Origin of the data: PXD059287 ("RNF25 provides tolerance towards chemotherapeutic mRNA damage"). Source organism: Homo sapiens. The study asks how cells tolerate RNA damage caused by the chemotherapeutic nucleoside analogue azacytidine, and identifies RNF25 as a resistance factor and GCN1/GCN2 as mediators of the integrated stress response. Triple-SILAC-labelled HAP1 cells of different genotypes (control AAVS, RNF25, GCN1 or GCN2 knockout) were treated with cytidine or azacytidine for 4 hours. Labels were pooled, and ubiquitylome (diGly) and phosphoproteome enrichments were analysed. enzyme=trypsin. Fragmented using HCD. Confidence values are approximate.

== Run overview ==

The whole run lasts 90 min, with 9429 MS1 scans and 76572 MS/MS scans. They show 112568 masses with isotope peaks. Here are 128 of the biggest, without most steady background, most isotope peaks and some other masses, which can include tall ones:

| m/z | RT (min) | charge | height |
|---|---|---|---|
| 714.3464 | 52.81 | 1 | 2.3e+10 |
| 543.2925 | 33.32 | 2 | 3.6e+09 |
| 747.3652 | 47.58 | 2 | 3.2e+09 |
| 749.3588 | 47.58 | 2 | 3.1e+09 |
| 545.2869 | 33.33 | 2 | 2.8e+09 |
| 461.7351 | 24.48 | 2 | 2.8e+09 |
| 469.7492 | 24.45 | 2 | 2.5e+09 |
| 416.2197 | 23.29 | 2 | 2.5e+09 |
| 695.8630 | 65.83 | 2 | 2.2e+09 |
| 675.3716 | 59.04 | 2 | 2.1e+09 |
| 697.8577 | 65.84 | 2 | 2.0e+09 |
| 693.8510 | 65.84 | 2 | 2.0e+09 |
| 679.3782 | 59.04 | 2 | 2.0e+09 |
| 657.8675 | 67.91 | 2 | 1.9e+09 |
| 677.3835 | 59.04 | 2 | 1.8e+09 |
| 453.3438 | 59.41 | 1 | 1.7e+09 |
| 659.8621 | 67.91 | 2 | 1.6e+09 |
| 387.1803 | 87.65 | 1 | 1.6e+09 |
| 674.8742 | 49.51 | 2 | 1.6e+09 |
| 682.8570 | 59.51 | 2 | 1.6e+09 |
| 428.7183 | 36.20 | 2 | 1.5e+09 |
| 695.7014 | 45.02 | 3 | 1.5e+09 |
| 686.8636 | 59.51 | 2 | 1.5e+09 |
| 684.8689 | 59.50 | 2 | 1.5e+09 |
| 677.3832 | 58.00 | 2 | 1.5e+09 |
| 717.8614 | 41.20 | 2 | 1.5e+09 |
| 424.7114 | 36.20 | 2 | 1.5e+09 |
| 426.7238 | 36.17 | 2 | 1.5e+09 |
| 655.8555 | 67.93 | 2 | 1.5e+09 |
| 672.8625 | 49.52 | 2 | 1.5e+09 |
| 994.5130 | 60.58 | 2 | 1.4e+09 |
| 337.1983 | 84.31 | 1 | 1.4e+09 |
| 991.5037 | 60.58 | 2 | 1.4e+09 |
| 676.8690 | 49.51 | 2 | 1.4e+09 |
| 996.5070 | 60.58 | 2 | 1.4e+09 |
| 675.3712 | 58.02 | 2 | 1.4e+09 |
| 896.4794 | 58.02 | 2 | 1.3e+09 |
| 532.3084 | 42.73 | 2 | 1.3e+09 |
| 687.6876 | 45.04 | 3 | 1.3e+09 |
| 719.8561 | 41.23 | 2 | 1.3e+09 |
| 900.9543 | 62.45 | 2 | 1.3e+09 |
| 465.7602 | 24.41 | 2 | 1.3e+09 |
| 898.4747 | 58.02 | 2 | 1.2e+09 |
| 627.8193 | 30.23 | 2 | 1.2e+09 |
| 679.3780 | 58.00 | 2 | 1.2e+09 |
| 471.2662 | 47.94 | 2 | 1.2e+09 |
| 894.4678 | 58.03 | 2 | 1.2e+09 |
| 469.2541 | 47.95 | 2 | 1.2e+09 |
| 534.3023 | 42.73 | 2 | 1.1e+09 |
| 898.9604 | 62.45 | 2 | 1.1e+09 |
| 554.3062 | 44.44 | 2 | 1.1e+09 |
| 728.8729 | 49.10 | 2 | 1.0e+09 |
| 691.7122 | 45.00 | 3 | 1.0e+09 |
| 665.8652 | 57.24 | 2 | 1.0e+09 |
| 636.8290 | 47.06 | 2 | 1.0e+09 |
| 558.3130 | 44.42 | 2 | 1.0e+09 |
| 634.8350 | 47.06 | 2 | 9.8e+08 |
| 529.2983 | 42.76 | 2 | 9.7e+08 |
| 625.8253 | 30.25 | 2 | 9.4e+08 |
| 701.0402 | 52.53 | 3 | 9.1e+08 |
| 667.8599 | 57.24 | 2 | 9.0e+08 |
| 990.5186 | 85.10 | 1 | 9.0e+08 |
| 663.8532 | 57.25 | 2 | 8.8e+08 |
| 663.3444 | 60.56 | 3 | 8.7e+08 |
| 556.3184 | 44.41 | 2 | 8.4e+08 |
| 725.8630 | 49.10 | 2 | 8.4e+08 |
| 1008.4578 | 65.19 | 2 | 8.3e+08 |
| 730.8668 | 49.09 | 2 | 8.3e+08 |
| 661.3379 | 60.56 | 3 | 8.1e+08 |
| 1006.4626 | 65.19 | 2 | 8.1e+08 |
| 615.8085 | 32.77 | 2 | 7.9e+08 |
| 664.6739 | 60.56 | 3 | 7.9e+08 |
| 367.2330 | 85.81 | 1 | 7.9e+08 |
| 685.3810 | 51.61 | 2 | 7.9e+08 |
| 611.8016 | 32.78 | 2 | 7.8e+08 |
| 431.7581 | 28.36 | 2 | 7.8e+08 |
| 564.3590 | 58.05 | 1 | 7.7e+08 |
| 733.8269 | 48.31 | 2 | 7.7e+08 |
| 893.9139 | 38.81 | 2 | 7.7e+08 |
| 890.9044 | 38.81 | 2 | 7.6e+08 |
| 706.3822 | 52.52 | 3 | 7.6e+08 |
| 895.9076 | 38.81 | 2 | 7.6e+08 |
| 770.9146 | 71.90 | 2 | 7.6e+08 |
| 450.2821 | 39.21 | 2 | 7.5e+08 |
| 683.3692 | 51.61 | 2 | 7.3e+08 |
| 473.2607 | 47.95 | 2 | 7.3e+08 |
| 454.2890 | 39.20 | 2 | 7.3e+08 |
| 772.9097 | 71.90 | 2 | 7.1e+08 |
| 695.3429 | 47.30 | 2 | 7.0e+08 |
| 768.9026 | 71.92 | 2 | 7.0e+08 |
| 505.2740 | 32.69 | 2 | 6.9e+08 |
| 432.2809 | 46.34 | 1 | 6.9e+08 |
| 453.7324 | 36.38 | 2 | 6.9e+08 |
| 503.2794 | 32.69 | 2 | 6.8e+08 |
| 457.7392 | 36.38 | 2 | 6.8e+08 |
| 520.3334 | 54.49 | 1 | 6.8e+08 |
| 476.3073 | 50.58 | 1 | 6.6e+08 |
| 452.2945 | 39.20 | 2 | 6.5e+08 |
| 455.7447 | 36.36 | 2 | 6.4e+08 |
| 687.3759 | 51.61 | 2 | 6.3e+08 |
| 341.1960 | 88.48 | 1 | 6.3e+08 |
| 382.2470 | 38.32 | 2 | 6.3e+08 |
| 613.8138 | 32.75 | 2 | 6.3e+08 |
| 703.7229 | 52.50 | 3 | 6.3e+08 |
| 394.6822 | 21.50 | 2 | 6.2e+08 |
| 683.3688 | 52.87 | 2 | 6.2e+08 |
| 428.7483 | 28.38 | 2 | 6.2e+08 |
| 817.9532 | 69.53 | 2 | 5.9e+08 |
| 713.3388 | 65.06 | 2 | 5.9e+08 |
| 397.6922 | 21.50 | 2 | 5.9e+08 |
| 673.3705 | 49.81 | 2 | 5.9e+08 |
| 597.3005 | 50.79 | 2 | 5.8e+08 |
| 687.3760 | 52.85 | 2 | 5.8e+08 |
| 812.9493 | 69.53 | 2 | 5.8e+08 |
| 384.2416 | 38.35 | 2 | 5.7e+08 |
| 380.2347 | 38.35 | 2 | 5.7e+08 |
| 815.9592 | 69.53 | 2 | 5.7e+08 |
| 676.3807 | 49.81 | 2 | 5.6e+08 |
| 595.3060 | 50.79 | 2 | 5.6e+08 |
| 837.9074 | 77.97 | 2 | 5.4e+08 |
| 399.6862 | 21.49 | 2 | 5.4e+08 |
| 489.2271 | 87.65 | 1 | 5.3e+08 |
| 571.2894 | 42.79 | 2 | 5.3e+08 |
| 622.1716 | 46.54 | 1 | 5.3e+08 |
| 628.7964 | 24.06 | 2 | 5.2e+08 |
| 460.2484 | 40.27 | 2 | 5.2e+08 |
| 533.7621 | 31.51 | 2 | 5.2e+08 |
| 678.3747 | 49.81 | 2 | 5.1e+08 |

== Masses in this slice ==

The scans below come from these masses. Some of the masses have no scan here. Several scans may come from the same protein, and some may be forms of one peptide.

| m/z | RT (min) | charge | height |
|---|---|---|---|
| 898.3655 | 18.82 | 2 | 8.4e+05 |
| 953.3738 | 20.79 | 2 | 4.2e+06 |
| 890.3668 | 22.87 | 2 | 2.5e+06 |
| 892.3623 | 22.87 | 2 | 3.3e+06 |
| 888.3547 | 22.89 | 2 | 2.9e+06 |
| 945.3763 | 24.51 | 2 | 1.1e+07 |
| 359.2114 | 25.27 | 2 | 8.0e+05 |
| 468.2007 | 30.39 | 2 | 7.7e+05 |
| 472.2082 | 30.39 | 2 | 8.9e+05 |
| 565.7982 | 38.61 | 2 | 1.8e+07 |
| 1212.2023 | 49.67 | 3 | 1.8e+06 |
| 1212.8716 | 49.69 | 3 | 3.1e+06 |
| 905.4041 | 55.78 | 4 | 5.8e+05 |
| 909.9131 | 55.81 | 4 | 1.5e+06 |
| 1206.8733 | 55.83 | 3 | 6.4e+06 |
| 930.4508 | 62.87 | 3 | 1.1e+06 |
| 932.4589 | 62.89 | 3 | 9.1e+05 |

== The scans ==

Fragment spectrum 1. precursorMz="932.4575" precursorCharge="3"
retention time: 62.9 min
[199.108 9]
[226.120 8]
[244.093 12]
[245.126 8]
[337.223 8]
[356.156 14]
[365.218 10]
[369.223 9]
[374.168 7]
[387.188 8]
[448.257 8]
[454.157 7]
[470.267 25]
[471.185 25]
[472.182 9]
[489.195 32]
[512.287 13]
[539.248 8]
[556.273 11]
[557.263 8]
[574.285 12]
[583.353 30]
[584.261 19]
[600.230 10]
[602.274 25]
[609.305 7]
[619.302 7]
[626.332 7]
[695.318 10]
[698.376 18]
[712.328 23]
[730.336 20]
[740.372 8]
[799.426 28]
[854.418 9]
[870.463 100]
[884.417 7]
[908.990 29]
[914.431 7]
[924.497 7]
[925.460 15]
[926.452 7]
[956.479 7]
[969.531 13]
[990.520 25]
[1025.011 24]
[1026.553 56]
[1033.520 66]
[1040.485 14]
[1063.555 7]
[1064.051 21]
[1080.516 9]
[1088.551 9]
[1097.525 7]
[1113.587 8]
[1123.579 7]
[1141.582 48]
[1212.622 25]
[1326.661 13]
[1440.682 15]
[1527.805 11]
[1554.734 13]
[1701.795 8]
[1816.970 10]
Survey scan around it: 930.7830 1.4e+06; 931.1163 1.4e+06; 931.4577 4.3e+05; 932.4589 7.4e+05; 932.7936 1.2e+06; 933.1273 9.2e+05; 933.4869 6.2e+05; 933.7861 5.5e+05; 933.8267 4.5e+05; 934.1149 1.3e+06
Fragment ions:
ion	m/z
y3	369.223
y4	470.267
y5	583.353
y6	698.376
y7	799.426
y8	870.463
y9	969.531
y10	1026.553
y11	1141.582
y12	1212.622
y13	1326.661
y15	1554.734
y16	1701.795
y18^2	956.479
y20^2	1033.520
b4	374.168
b5	489.195
b6	602.274
b7	730.336
b9	884.417
y11-H2O	1123.579
y20-NH3^2	1025.011
y21-H2O^2	1088.551
b4-H2O	356.156
b5-H2O	471.185
b6-H2O	584.261
b7-H2O	712.328
a6	574.285
precursor-H2O^3	926.452
internal QP	226.120
internal QD	244.093
internal PGPL	365.218
internal VATD	387.188
internal PGPLF	512.287
internal PGPLFN	626.332
Ranked matches:
1. SGTQDIQPGPLFNNNADGVATDITSTR(+6.02) 99%
Source protein: Zinc finger CCCH-type antiviral protein 1 (ZC3HAV1, Q7Z2W4)

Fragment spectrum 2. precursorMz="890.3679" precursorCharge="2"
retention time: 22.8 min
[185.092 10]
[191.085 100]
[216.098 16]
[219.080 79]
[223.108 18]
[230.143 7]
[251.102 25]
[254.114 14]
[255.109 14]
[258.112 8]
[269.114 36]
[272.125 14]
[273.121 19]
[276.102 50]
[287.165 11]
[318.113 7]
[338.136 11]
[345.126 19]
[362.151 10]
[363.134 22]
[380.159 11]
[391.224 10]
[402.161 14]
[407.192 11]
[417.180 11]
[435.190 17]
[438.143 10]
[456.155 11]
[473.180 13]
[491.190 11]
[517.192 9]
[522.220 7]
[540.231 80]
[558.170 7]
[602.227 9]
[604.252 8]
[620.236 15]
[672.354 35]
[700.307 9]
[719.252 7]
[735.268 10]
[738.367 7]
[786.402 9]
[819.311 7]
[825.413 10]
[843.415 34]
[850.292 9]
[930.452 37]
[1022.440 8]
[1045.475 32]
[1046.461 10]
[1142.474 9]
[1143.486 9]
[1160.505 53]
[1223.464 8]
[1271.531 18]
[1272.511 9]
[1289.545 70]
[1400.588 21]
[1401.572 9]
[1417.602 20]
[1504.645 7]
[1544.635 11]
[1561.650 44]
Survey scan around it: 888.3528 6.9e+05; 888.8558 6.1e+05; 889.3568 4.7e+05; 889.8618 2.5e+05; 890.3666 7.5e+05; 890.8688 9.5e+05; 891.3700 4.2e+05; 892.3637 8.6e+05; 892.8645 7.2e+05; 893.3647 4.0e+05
Fragment ions:
ion	m/z
y2	269.114
y5	540.231
y6	672.354
y7	786.402
y8	843.415
y9	930.452
y10	1045.475
y11	1160.505
y12	1289.545
y13	1417.602
y14	1504.645
y15	1561.650
b2	219.080
b3	276.102
b4	363.134
b5	491.190
b6	620.236
b7	735.268
b8	850.292
y2-H2O	251.102
y3-H2O	338.136
y5-H2O	522.220
y8-H2O	825.413
y11-NH3	1143.486
y12-H2O	1271.531
y12-NH3	1272.511
y13-NH3	1400.588
y13-H2O^2	700.307
y15-NH3	1544.635
b4-H2O	345.126
b5-H2O	473.180
b6-H2O	602.227
b12-NH3	1223.464
a2	191.085
internal PS	185.092
internal SQ	216.098
internal PSS-H2O	254.114
internal GSQ-H2O	255.109
internal PSS	272.125
internal GSQ	273.121
internal SGNK(+4.03)	391.224
internal GSQE	402.161
internal PSSY	435.190
Ranked matches:
1. SMGSQEDDSGNK(+4.03)PSSYS 99%
Source protein: COP9 signalosome complex subunit 3 (COPS3, Q9UNS2)

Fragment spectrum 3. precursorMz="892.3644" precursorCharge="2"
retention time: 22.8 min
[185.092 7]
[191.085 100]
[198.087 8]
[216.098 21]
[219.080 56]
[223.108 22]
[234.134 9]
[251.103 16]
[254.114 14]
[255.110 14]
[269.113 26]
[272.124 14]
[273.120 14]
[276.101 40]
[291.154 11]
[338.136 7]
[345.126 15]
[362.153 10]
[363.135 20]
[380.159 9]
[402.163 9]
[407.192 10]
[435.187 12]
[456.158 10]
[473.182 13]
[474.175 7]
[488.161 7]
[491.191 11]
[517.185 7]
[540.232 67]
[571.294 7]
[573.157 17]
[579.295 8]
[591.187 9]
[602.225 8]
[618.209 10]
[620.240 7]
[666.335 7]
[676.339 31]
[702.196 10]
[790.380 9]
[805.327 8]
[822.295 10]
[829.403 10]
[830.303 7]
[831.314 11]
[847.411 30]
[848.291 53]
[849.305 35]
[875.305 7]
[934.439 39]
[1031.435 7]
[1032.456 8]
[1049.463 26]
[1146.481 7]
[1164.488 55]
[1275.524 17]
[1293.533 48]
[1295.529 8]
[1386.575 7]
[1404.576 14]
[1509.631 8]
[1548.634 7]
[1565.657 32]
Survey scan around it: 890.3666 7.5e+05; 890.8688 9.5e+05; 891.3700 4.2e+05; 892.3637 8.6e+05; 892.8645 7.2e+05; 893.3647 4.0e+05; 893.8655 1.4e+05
Relative to scan 2, the neutral mass is about 3.99 Da heavier. Recurring here: that scan's b2, b3, b4, b5, b6, y2 and y5. Moved by the same mass: that scan's y6 to 676.339, y7 to 790.380, y8 to 847.411, y9 to 934.439, y10 to 1049.463.
Fragment ions:
ion	m/z
y2	269.113
y5	540.232
y6	676.339
y7	790.380
y8	847.411
y9	934.439
y10	1049.463
y11	1164.488
y12	1293.533
y15	1565.657
b2	219.080
b3	276.101
b4	363.135
b5	491.191
b6	620.240
y2-H2O	251.103
y3-H2O	338.136
y8-H2O	829.403
y10-H2O	1031.435
y11-H2O	1146.481
y12-H2O	1275.524
y13-NH3	1404.576
y15-NH3	1548.634
b4-H2O	345.126
b5-H2O	473.182
b6-H2O	602.225
b16-NH3^2	831.314
a2	191.085
internal PS	185.092
internal SQ-H2O	198.087
internal SQ	216.098
internal PSS-H2O	254.114
internal GSQ-H2O	255.110
internal PSS	272.124
internal GSQ	273.120
internal GSQE	402.163
internal PSSY	435.187
internal QEDD	488.161
Ranked matches:
1. SMGSQEDDSGNK(+8.01)PSSYS 99%
Source protein: COP9 signalosome complex subunit 3 (COPS3, Q9UNS2)

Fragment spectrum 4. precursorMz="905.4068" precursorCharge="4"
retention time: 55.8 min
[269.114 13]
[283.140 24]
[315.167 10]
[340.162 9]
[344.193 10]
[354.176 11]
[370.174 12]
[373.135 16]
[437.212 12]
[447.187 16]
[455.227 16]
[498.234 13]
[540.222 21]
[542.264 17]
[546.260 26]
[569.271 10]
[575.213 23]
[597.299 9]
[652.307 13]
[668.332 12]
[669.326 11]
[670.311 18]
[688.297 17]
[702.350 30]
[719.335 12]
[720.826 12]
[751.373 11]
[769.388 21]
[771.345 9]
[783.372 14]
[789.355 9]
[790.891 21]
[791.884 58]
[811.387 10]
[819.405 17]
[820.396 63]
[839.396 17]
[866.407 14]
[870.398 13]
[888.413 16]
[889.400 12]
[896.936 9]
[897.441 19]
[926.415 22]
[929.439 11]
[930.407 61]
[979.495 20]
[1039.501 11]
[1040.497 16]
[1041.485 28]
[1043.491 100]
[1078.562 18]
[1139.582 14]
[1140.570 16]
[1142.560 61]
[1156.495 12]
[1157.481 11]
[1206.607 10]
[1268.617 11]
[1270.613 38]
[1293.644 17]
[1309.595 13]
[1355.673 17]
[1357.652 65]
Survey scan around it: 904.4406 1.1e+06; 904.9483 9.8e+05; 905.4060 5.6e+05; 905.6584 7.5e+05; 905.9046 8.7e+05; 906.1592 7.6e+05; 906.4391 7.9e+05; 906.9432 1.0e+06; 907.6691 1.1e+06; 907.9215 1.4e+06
Fragment ions:
ion	m/z
y2	269.114
y5	540.222
y6	668.332
y8	839.396
y9	926.415
y11	1156.495
b5	575.213
b6	688.297
b7	789.355
b8	888.413
b7-H2O	771.345
b8-H2O	870.398
Ranked matches:
1. AMDQEITVNPQFVQK(+114.04)SMGSQEDDSGNKPSSYS 90%
Source protein: COP9 signalosome complex subunit 3 (COPS3, Q9UNS2)

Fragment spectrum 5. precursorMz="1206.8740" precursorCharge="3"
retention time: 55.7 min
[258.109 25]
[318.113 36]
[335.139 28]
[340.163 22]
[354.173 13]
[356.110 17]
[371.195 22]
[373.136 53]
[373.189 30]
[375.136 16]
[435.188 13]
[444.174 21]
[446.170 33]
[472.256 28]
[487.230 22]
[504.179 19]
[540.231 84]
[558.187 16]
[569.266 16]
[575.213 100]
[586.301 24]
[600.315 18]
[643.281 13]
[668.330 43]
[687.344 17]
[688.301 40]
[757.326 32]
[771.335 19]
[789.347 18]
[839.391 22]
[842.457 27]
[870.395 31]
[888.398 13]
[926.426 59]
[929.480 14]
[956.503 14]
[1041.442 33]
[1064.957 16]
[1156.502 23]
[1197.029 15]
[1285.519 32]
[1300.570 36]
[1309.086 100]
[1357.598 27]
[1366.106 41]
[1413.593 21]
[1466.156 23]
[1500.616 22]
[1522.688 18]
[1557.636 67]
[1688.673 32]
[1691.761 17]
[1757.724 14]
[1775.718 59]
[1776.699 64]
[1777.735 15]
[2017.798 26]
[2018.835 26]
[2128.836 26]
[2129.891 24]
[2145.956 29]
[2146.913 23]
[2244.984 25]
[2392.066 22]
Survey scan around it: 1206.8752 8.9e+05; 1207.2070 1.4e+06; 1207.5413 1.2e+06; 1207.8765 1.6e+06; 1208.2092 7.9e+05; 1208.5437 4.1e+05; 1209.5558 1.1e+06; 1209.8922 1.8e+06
The same neutral mass as scan 4, at another charge and at about the same time. Recurring here: scan 4's b5, b6, b7, y5, y6, y8 and y9.
Fragment ions:
ion	m/z
y5	540.231
y6	668.330
y8	839.391
y9	926.426
y10	1041.442
y12	1285.519
y13	1413.593
y14	1500.616
y15	1557.636
y16	1688.673
y17	1775.718
y20	2244.984
y21	2392.066
y23^2	1309.086
y24^2	1366.106
y26^2	1466.156
y27^2	1522.688
b3	318.113
b4	446.170
b5	575.213
b6	688.301
b7	789.347
y17-H2O	1757.724
y19-NH3^2	1064.957
y23-NH3^2	1300.570
b5-NH3	558.187
b7-H2O	771.335
b8-H2O	870.395
b12-NH3	1357.598
internal QE	258.109
internal NPQ	340.163
internal QEI	371.195
internal DQE	373.136
internal PQF	373.189
internal MDQ	375.136
internal PSSY	435.188
internal PQFV	472.256
internal NPQF	487.230
internal MDQE	504.179
internal PQFVQ	600.315
internal PQFVQK(+114.04)	842.457
Ranked matches:
1. AMDQEITVNPQFVQK(+114.04)SMGSQEDDSGNKPSSYS 99%
Source protein: COP9 signalosome complex subunit 3 (COPS3, Q9UNS2)

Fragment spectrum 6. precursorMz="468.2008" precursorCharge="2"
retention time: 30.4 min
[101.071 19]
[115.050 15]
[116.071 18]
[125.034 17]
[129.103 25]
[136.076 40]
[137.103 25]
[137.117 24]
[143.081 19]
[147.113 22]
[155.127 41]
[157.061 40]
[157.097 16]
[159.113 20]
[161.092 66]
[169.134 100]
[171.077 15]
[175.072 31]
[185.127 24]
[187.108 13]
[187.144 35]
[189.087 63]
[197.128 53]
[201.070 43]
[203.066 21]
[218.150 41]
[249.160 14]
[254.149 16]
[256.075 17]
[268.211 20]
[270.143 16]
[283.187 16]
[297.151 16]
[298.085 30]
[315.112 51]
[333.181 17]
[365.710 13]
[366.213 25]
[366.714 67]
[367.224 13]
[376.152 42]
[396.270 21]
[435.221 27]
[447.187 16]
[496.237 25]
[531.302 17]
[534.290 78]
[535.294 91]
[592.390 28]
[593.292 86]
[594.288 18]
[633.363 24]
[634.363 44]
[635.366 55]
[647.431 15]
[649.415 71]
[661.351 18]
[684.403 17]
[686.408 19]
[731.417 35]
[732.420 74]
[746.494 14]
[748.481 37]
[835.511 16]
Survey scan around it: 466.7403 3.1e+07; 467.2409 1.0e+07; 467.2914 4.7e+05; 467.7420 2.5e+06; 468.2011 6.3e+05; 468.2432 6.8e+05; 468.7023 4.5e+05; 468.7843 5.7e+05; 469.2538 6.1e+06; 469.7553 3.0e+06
Fragment ions:
ion	m/z
y1	147.113
y2	218.150
y3	333.181
y4	496.237
y5	593.292
y5^2	297.151
y1-H2O	129.103
a2	315.112
Imm-Y	136.076
Ranked matches:
1. NC[+125.0477]PYDAK 90%
Source protein: Zinc finger CCCH-type antiviral protein 1 (ZC3HAV1, Q7Z2W4)

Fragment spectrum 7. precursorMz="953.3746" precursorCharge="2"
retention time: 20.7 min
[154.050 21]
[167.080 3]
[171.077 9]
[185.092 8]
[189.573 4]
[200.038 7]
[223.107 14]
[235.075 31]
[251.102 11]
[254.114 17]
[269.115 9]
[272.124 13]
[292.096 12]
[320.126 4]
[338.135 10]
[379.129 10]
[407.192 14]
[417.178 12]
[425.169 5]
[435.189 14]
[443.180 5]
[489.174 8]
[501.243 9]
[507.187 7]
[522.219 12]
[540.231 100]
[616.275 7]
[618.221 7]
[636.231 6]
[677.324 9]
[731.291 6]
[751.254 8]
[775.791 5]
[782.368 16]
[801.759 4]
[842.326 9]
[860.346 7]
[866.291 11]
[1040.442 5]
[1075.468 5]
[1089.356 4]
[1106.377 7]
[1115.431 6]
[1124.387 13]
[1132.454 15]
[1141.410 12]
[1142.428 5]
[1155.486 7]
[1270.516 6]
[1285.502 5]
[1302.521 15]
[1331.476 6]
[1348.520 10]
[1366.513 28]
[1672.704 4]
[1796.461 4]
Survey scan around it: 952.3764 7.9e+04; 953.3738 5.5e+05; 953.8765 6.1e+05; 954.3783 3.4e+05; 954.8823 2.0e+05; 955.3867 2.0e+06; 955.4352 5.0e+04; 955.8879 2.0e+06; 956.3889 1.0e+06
Fragment ions:
ion	m/z
y2	269.115
y4	443.180
y5	540.231
y6	782.368
y10	1155.486
y11	1270.516
b2	235.075
b3	292.096
b4	379.129
b5	507.187
b6	636.231
b7	751.254
b8	866.291
b11	1124.387
b12	1366.513
b14^2	775.791
y2-H2O	251.102
y3-H2O	338.135
y4-H2O	425.169
y5-H2O	522.219
b2-CH4SO	171.077
b5-H2O	489.174
b6-H2O	618.221
b11-H2O	1106.377
b12-CH4SO	1302.521
b12-H2O	1348.520
internal PS-H2O	167.080
internal PS	185.092
internal PSS-H2O	254.114
internal PSS	272.124
internal PSSY	435.189
internal SGNK(+114.04)	501.243
Ranked matches:
1. SM(+15.99)GSQEDDSGNK(+114.04)PSSYS 99%
Source protein: COP9 signalosome complex subunit 3 (COPS3, Q9UNS2)

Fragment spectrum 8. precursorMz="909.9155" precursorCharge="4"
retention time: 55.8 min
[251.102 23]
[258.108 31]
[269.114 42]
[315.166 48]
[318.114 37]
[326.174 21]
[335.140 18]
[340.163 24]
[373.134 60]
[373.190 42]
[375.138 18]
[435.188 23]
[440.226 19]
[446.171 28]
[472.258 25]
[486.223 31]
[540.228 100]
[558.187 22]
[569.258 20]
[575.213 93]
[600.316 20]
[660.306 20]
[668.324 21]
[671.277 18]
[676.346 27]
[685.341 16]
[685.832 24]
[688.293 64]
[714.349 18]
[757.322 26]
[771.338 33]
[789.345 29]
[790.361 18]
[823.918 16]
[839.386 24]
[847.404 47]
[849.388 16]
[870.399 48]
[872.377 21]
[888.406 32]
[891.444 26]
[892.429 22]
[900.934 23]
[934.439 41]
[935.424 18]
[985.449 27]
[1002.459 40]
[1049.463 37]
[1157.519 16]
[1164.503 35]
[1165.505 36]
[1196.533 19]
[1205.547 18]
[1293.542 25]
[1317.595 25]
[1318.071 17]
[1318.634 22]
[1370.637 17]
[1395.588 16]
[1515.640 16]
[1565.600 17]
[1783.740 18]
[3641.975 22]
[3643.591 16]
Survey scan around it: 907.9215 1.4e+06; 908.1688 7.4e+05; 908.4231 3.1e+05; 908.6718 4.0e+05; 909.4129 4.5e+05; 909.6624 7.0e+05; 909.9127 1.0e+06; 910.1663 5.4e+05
Fragment ions:
ion	m/z
y2	269.114
y5	540.228
y6	668.324
y8	839.386
b3	318.114
b4	446.171
b5	575.213
b6	688.293
b7	789.345
b8	888.406
b9	1002.459
y2-H2O	251.102
b5-NH3	558.187
b6-NH3	671.277
b7-H2O	771.338
b8-H2O	870.399
a6	660.306
internal TVN	315.166
internal NPQ	340.163
internal DQE	373.134
internal PQF	373.190
internal PSSY	435.188
internal PQFV	472.258
internal DQEI	486.223
internal PQFVQ	600.316
Ranked matches:
1. AMDQEITVNPQFVQK(+114.04)SM(+15.99)GSQEDDSGNKPSSYS selected as M+2 50%
2. AMDQEITVNPQFVQKSM(+15.99)GSQEDDSGNK(+114.04)PSSYS selected as M+2 30%
Localization is not certain.
Source protein: COP9 signalosome complex subunit 3 (COPS3, Q9UNS2)

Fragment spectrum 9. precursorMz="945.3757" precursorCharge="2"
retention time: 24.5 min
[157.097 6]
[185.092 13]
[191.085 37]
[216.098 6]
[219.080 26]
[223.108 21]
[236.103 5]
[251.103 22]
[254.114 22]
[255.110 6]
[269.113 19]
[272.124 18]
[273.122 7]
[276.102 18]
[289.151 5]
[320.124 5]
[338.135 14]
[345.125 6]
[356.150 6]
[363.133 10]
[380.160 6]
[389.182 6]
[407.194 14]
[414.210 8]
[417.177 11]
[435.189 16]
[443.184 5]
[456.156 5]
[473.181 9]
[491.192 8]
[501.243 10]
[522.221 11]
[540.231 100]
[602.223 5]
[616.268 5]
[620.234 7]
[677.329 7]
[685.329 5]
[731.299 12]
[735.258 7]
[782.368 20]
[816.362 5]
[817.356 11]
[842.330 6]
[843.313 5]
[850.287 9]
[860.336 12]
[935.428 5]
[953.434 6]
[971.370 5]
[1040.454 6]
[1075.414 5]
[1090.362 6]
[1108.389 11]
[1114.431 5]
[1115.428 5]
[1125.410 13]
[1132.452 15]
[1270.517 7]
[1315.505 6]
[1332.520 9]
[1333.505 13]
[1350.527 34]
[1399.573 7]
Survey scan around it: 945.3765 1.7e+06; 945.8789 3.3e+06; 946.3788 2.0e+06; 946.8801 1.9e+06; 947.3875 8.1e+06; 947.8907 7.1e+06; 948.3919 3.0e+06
Compared with scan 7, this peptide measures about 16.00 Da lighter. Recurring here: scan 7's y2, y5, y6 and y11. Shifted by that mass: that scan's b2 to 219.080, b3 to 276.102, b4 to 363.133, b5 to 491.192, b6 to 620.234.
Fragment ions:
ion	m/z
y2	269.113
y3	356.150
y5	540.231
y6	782.368
y8	953.434
y9	1040.454
y11	1270.517
y12	1399.573
b2	219.080
b3	276.102
b4	363.133
b5	491.192
b6	620.234
b7	735.258
b8	850.287
b11	1108.389
b12	1350.527
y2-H2O	251.103
y3-H2O	338.135
y5-H2O	522.221
y8-H2O	935.428
b4-H2O	345.125
b5-H2O	473.181
b6-H2O	602.223
b12-H2O	1332.520
b12-NH3	1333.505
a2	191.085
internal PS-CO	157.097
internal PS	185.092
internal SQ	216.098
internal PSS-H2O	254.114
internal GSQ-H2O	255.110
internal PSS	272.124
internal GSQ	273.122
internal GNK(+114.04)	414.210
internal PSSY	435.189
internal SGNK(+114.04)	501.243
Ranked matches:
1. SMGSQEDDSGNK(+114.04)PSSYS 99%
Source protein: COP9 signalosome complex subunit 3 (COPS3, Q9UNS2)

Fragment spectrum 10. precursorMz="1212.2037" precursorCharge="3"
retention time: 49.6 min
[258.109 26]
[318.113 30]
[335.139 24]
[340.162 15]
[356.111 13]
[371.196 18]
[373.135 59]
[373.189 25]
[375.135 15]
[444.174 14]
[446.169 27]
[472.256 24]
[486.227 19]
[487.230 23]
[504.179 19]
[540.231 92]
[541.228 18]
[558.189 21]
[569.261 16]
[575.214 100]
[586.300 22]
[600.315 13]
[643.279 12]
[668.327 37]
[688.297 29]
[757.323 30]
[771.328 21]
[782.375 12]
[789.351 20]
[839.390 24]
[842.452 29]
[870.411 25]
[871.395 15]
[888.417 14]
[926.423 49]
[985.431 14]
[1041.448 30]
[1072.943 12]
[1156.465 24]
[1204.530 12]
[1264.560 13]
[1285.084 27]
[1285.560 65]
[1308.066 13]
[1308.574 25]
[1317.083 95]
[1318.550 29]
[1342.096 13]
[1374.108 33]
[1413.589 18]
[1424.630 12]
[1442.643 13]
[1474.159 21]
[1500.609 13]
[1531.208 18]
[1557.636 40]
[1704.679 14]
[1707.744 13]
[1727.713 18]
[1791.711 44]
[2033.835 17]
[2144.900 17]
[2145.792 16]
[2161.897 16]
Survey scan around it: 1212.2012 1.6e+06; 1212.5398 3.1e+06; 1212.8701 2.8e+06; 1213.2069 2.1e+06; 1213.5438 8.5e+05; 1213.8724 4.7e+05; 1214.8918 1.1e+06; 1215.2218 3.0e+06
Relative to scan 5, this peptide measures about 15.99 Da heavier. The peaks in common include that scan's y5, y6, y8, y9, y10, y13, y14 and y15. Shifted by that mass, divided by the ion's charge: that scan's y16 to 1704.679, y17 to 1791.711, y23^2 to 1317.083, y24^2 to 1374.108, y26^2 to 1474.159.
Fragment ions:
ion	m/z
y5	540.231
y6	668.327
y7	782.375
y8	839.390
y9	926.423
y10	1041.448
y11	1156.465
y13	1413.589
y14	1500.609
y15	1557.636
y16	1704.679
y17	1791.711
y18	2033.835
y19	2161.897
y21^2	1204.530
y23^2	1317.083
y24^2	1374.108
y26^2	1474.159
b3	318.113
b4	446.169
b5	575.214
b6	688.297
b7	789.351
b8	888.417
y17-CH4SO	1727.713
y19-NH3	2144.900
y19-NH3^2	1072.943
y23-CH4SO^2	1285.084
y23-H2O^2	1308.066
y23-NH3^2	1308.574
y24-CH4SO^2	1342.096
y30-H2O^2	1707.744
b5-NH3	558.189
b7-H2O	771.328
b8-H2O	870.411
b8-NH3	871.395
b9-NH3	985.431
internal QE	258.109
internal NPQ	340.162
internal QEI	371.196
internal DQE	373.135
internal PQF	373.189
internal MDQ	375.135
internal PQFV	472.256
internal NPQF	487.230
internal MDQE	504.179
internal PQFVQ	600.315
internal PQFVQK(+114.04)	842.452
Ranked matches:
1. AMDQEITVNPQFVQK(+114.04)SM(+15.99)GSQEDDSGNKPSSYS 99%
Source protein: COP9 signalosome complex subunit 3 (COPS3, Q9UNS2)

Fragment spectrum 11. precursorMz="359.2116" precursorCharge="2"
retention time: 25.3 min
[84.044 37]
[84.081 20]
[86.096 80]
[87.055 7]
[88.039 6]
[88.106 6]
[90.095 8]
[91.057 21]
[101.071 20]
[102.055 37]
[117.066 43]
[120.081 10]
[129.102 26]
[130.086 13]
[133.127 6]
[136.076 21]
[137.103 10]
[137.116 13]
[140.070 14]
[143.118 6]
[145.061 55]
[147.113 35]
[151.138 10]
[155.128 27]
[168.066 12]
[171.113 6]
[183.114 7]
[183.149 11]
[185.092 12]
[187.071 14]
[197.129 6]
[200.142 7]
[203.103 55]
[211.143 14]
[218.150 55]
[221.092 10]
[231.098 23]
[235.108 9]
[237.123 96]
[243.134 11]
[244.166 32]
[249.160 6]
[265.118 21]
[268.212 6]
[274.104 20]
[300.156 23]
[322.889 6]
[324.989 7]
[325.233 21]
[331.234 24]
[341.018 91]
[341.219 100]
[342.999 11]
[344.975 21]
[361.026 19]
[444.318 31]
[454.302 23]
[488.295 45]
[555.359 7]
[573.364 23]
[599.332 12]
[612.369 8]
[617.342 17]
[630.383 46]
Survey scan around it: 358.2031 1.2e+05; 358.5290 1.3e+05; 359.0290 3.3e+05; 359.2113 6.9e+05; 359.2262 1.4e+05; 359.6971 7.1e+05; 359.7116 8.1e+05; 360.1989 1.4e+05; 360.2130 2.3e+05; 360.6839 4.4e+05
Fragment ions:
ion	m/z
y1	147.113
y2	218.150
y3	331.234
y4	444.318
y5	573.364
y6	630.383
b2	145.061
b3	274.104
y1-H2O	129.102
y1-NH3	130.086
y2-H2O	200.142
y6-H2O	612.369
a2	117.066
internal GEL	300.156
Imm-E-H2O	84.044
Imm-K-NH3	84.081
Imm-L/I	86.096
Imm-E	102.055
Ranked matches:
1. SGELLAK 99%
Source protein: COP9 signalosome complex subunit 3 (COPS3, Q9UNS2)

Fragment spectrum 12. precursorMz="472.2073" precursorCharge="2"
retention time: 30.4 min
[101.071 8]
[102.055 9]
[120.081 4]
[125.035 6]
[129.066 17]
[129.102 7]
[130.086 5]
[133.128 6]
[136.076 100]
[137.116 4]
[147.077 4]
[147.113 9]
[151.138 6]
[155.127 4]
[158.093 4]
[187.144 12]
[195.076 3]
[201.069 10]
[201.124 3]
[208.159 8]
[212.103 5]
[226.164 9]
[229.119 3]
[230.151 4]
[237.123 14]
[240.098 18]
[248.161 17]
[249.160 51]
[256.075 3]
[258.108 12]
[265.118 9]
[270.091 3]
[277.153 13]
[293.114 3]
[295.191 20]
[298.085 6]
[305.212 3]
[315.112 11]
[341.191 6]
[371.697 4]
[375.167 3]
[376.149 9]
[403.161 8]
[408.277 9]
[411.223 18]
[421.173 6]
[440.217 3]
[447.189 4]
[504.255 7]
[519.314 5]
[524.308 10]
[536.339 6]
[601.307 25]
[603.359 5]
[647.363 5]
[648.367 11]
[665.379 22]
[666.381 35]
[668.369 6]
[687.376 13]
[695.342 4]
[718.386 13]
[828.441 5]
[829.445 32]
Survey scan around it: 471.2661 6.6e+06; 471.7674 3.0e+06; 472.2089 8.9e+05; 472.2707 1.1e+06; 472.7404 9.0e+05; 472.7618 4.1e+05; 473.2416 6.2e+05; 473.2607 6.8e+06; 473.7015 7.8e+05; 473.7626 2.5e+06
Against scan 6, this peptide measures about 8.01 Da heavier. Shifted by that mass: that scan's y1 to 155.127, y2 to 226.164, y3 to 341.191, y4 to 504.255, y5 to 601.307.
Fragment ions:
ion	m/z
y1	155.127
y2	226.164
y3	341.191
y4	504.255
y5	601.307
y1-H2O	137.116
a2	315.112
internal PYD	376.149
internal PYDA	447.189
Imm-Y	136.076
Ranked matches:
1. NC[+125.0477]PYDAK[+8.0142] 85%
Source protein: Zinc finger CCCH-type antiviral protein 1 (ZC3HAV1, Q7Z2W4)

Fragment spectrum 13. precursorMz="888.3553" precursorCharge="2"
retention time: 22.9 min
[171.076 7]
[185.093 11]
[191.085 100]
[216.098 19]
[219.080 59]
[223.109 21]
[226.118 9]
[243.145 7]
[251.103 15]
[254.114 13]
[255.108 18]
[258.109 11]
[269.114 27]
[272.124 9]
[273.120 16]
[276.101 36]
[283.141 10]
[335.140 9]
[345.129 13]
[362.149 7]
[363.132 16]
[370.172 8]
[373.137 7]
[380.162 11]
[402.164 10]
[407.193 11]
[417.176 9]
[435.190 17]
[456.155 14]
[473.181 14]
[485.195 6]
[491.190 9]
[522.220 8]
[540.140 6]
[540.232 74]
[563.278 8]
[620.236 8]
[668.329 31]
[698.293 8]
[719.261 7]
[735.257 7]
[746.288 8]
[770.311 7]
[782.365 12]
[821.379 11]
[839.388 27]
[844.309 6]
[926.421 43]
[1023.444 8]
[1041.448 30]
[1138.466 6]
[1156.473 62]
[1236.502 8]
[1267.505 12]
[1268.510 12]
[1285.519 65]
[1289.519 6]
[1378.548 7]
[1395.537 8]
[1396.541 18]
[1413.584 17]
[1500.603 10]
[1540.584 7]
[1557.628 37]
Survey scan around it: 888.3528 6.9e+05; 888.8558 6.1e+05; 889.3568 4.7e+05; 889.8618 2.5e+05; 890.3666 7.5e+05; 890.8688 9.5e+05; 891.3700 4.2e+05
Relative to scan 2, the neutral mass is about 4.03 Da lighter. The peaks in common include that scan's b2, b3, b4, b5, b6, b7, y2 and y5. Shifted by that mass: that scan's y6 to 668.329, y7 to 782.365, y8 to 839.388, y9 to 926.421, y10 to 1041.448.
Fragment ions:
ion	m/z
y2	269.114
y5	540.232
y6	668.329
y7	782.365
y8	839.388
y9	926.421
y10	1041.448
y11	1156.473
y12	1285.519
y13	1413.584
y14	1500.603
y15	1557.628
b2	219.080
b3	276.101
b4	363.132
b5	491.190
b6	620.236
b7	735.257
y2-H2O	251.103
y5-H2O	522.220
y8-H2O	821.379
y10-H2O	1023.444
y11-H2O	1138.466
y12-H2O	1267.505
y12-NH3	1268.510
y13-NH3	1396.541
y13-H2O^2	698.293
y15-NH3	1540.584
y15-H2O^2	770.311
b4-H2O	345.129
b5-H2O	473.181
a2	191.085
a4	335.140
internal PS	185.093
internal SQ	216.098
internal NK	243.145
internal PSS-H2O	254.114
internal GSQ-H2O	255.108
internal QE	258.109
internal PSS	272.124
internal GSQ	273.120
internal QED	373.137
internal GSQE	402.164
internal PSSY	435.190
Ranked matches:
1. SMGSQEDDSGNKPSSYS 99%
Source protein: COP9 signalosome complex subunit 3 (COPS3, Q9UNS2)

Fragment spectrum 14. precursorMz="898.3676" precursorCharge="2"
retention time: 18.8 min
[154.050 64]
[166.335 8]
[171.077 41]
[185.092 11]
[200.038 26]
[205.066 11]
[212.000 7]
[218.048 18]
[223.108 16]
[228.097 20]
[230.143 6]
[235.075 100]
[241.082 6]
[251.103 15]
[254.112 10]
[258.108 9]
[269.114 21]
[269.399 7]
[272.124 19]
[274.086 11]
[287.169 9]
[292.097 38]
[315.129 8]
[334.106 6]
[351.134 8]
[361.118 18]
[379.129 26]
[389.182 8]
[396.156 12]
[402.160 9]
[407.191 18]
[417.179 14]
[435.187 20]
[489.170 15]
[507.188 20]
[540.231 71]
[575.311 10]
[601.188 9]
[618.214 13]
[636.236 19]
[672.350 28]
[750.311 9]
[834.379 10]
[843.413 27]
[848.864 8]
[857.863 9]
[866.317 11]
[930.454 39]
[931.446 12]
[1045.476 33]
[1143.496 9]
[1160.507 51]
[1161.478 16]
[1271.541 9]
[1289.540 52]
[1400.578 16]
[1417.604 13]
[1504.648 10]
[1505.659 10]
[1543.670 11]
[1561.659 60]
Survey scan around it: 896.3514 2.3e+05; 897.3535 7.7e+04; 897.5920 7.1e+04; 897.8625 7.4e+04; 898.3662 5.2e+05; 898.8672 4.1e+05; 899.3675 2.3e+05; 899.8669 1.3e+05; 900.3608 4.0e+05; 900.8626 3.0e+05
Against scan 2, this peptide measures about 16.00 Da heavier. Shared peaks include scan 2's y8, y9, y10, y11, y12, y13, y14 and y15. Moved by the same mass: that scan's b2 to 235.075, b3 to 292.097, b4 to 379.129, b5 to 507.188, b6 to 636.236.
Fragment ions:
ion	m/z
y2	269.114
y5	540.231
y6	672.350
y8	843.413
y9	930.454
y10	1045.476
y11	1160.507
y12	1289.540
y13	1417.604
y14	1504.648
y15	1561.659
b2	235.075
b3	292.097
b4	379.129
b5	507.188
b6	636.236
y2-H2O	251.103
y12-H2O	1271.541
y13-NH3	1400.578
b2-CH4SO	171.077
b3-CH4SO	228.097
b3-H2O	274.086
b4-CH4SO	315.129
b4-H2O	361.118
b6-H2O	618.214
a4	351.134
internal PS	185.092
internal M(+15.99)G	205.066
internal PSS-H2O	254.112
internal QE	258.108
internal PSS	272.124
internal GSQE	402.160
internal PSSY	435.187
y14 iso1	1505.659
Ranked matches:
1. SM(+15.99)GSQEDDSGNK(+4.03)PSSYS 99%
Source protein: COP9 signalosome complex subunit 3 (COPS3, Q9UNS2)

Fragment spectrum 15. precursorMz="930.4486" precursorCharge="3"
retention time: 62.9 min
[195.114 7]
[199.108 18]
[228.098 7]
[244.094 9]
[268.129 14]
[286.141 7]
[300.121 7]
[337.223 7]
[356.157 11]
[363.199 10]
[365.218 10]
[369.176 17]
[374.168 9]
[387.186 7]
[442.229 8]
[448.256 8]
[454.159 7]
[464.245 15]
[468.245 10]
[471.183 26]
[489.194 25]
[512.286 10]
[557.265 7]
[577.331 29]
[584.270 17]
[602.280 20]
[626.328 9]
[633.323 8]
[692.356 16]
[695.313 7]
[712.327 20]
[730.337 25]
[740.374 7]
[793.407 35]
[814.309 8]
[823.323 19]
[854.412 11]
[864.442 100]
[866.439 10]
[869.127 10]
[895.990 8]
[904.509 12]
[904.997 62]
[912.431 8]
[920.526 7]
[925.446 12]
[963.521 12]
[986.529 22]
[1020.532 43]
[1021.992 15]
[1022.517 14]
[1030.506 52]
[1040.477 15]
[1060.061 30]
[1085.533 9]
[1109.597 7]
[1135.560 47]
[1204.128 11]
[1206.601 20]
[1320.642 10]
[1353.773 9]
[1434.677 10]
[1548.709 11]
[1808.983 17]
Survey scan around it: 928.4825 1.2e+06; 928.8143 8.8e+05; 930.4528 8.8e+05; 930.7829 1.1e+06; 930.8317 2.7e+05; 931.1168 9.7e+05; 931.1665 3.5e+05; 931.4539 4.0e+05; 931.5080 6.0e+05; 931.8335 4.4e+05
Compared with scan 1, this peptide measures about 6.03 Da lighter. Recurring here: that scan's b4, b5, b6 and b7. Shifted by that mass: that scan's y3 to 363.199, y4 to 464.245, y5 to 577.331, y6 to 692.356, y7 to 793.407.
Fragment ions:
ion	m/z
y3	363.199
y4	464.245
y5	577.331
y6	692.356
y7	793.407
y8	864.442
y9	963.521
y10	1020.532
y11	1135.560
y12	1206.601
y13	1320.642
y14	1434.677
y20^2	1030.506
b4	374.168
b5	489.194
b6	602.280
b7	730.337
y20-NH3^2	1021.992
y21-H2O^2	1085.533
b3-H2O	228.098
b4-H2O	356.157
b5-H2O	471.183
b6-H2O	584.270
b7-H2O	712.327
internal QD	244.094
internal PGPL	365.218
internal VATD	387.186
internal PGPLF	512.286
internal PGPLFN	626.328
Ranked matches:
1. SGTQDIQPGPLFNNNADGVATDITSTR 99%
Source protein: Zinc finger CCCH-type antiviral protein 1 (ZC3HAV1, Q7Z2W4)

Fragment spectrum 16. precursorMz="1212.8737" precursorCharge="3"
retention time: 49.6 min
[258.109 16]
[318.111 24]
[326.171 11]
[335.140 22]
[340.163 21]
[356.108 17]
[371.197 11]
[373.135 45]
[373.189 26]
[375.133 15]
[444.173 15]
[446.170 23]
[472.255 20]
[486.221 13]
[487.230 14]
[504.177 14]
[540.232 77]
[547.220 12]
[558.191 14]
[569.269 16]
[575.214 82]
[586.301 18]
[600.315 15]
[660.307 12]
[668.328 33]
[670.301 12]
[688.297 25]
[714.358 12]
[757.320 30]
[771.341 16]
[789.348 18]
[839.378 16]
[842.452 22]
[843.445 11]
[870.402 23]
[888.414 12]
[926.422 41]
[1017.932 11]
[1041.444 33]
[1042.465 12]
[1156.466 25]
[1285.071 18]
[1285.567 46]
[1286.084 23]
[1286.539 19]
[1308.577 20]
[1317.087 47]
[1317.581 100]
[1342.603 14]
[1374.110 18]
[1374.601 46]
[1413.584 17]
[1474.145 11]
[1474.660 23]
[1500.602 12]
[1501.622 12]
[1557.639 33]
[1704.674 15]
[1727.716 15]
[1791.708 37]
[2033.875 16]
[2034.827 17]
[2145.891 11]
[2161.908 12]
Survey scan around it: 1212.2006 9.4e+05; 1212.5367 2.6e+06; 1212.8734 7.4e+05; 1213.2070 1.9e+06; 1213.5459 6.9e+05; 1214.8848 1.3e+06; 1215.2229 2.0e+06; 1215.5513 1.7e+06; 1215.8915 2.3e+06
Fragment ions:
ion	m/z
y5	540.232
y6	668.328
y8	839.378
y9	926.422
y10	1041.444
y11	1156.466
y13	1413.584
y14	1500.602
y15	1557.639
y16	1704.674
y17	1791.708
y18	2033.875
y19	2161.908
y23^2	1317.087
y24^2	1374.110
y26^2	1474.145
b3	318.111
b4	446.170
b5	575.214
b6	688.297
b7	789.348
b8	888.414
y23-CH4SO^2	1285.071
y23-NH3^2	1308.577
b5-NH3	558.191
b7-H2O	771.341
b8-H2O	870.402
a5	547.220
a6	660.307
internal QE	258.109
internal NPQ	340.163
internal QEI	371.197
internal DQE	373.135
internal PQF	373.189
internal MDQ	375.133
internal PQFV	472.255
internal DQEI	486.221
internal NPQF	487.230
internal MDQE	504.177
internal PQFVQ	600.315
internal PQFVQK(+114.04)	842.452
y23-CH4SO^2 iso1	1285.567
y23^2 iso1	1317.581
y24^2 iso1	1374.601
Ranked matches:
1. AMDQEITVNPQFVQK(+114.04)SM(+15.99)GSQEDDSGNKPSSYS selected as M+2 95%
Source protein: COP9 signalosome complex subunit 3 (COPS3, Q9UNS2)

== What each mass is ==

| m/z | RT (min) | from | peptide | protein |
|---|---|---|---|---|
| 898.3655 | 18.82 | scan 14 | SM(+15.99)GSQEDDSGNK(+4.03)PSSYS | COPS3 |
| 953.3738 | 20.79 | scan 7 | SM(+15.99)GSQEDDSGNK(+114.04)PSSYS | COPS3 |
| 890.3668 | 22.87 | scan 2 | SMGSQEDDSGNK(+4.03)PSSYS | COPS3 |
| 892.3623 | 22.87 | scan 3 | SMGSQEDDSGNK(+8.01)PSSYS | COPS3 |
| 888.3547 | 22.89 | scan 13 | SMGSQEDDSGNKPSSYS | COPS3 |
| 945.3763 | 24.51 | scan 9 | SMGSQEDDSGNK(+114.04)PSSYS | COPS3 |
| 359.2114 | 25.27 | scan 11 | SGELLAK | COPS3 |
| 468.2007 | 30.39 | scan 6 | NC[+125.0477]PYDAK | ZC3HAV1 |
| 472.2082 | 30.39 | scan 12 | NC[+125.0477]PYDAK[+8.0142] | ZC3HAV1 |
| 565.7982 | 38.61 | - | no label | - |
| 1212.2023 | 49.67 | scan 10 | AMDQEITVNPQFVQK(+114.04)SM(+15.99)GSQEDDSGNKPSSYS | COPS3 |
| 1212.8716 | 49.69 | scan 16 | AMDQEITVNPQFVQK(+114.04)SM(+15.99)GSQEDDSGNKPSSYS selected as M+2 | COPS3 |
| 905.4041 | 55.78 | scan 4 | AMDQEITVNPQFVQK(+114.04)SMGSQEDDSGNKPSSYS | COPS3 |
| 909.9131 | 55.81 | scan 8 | AMDQEITVNPQFVQK(+114.04)SM(+15.99)GSQEDDSGNKPSSYS selected as M+2 (site uncertain) | COPS3 |
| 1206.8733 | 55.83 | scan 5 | AMDQEITVNPQFVQK(+114.04)SMGSQEDDSGNKPSSYS | COPS3 |
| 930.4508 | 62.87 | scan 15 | SGTQDIQPGPLFNNNADGVATDITSTR | ZC3HAV1 |
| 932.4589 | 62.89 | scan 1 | SGTQDIQPGPLFNNNADGVATDITSTR(+6.02) | ZC3HAV1 |

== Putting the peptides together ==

- Scans 1, 6, 12 and 15: 2 peptides of Zinc finger CCCH-type antiviral protein 1 (ZC3HAV1, Q7Z2W4). These scans cover residues 417-443 and 830-836 of its 902 residues.
- Scans 2, 3, 4, 5, 7, 8, 9, 10, 11, 13, 14 and 16: 3 peptides of COP9 signalosome complex subunit 3 (COPS3, Q9UNS2). These scans cover residues 31-37 and 392-423 of its 423 residues.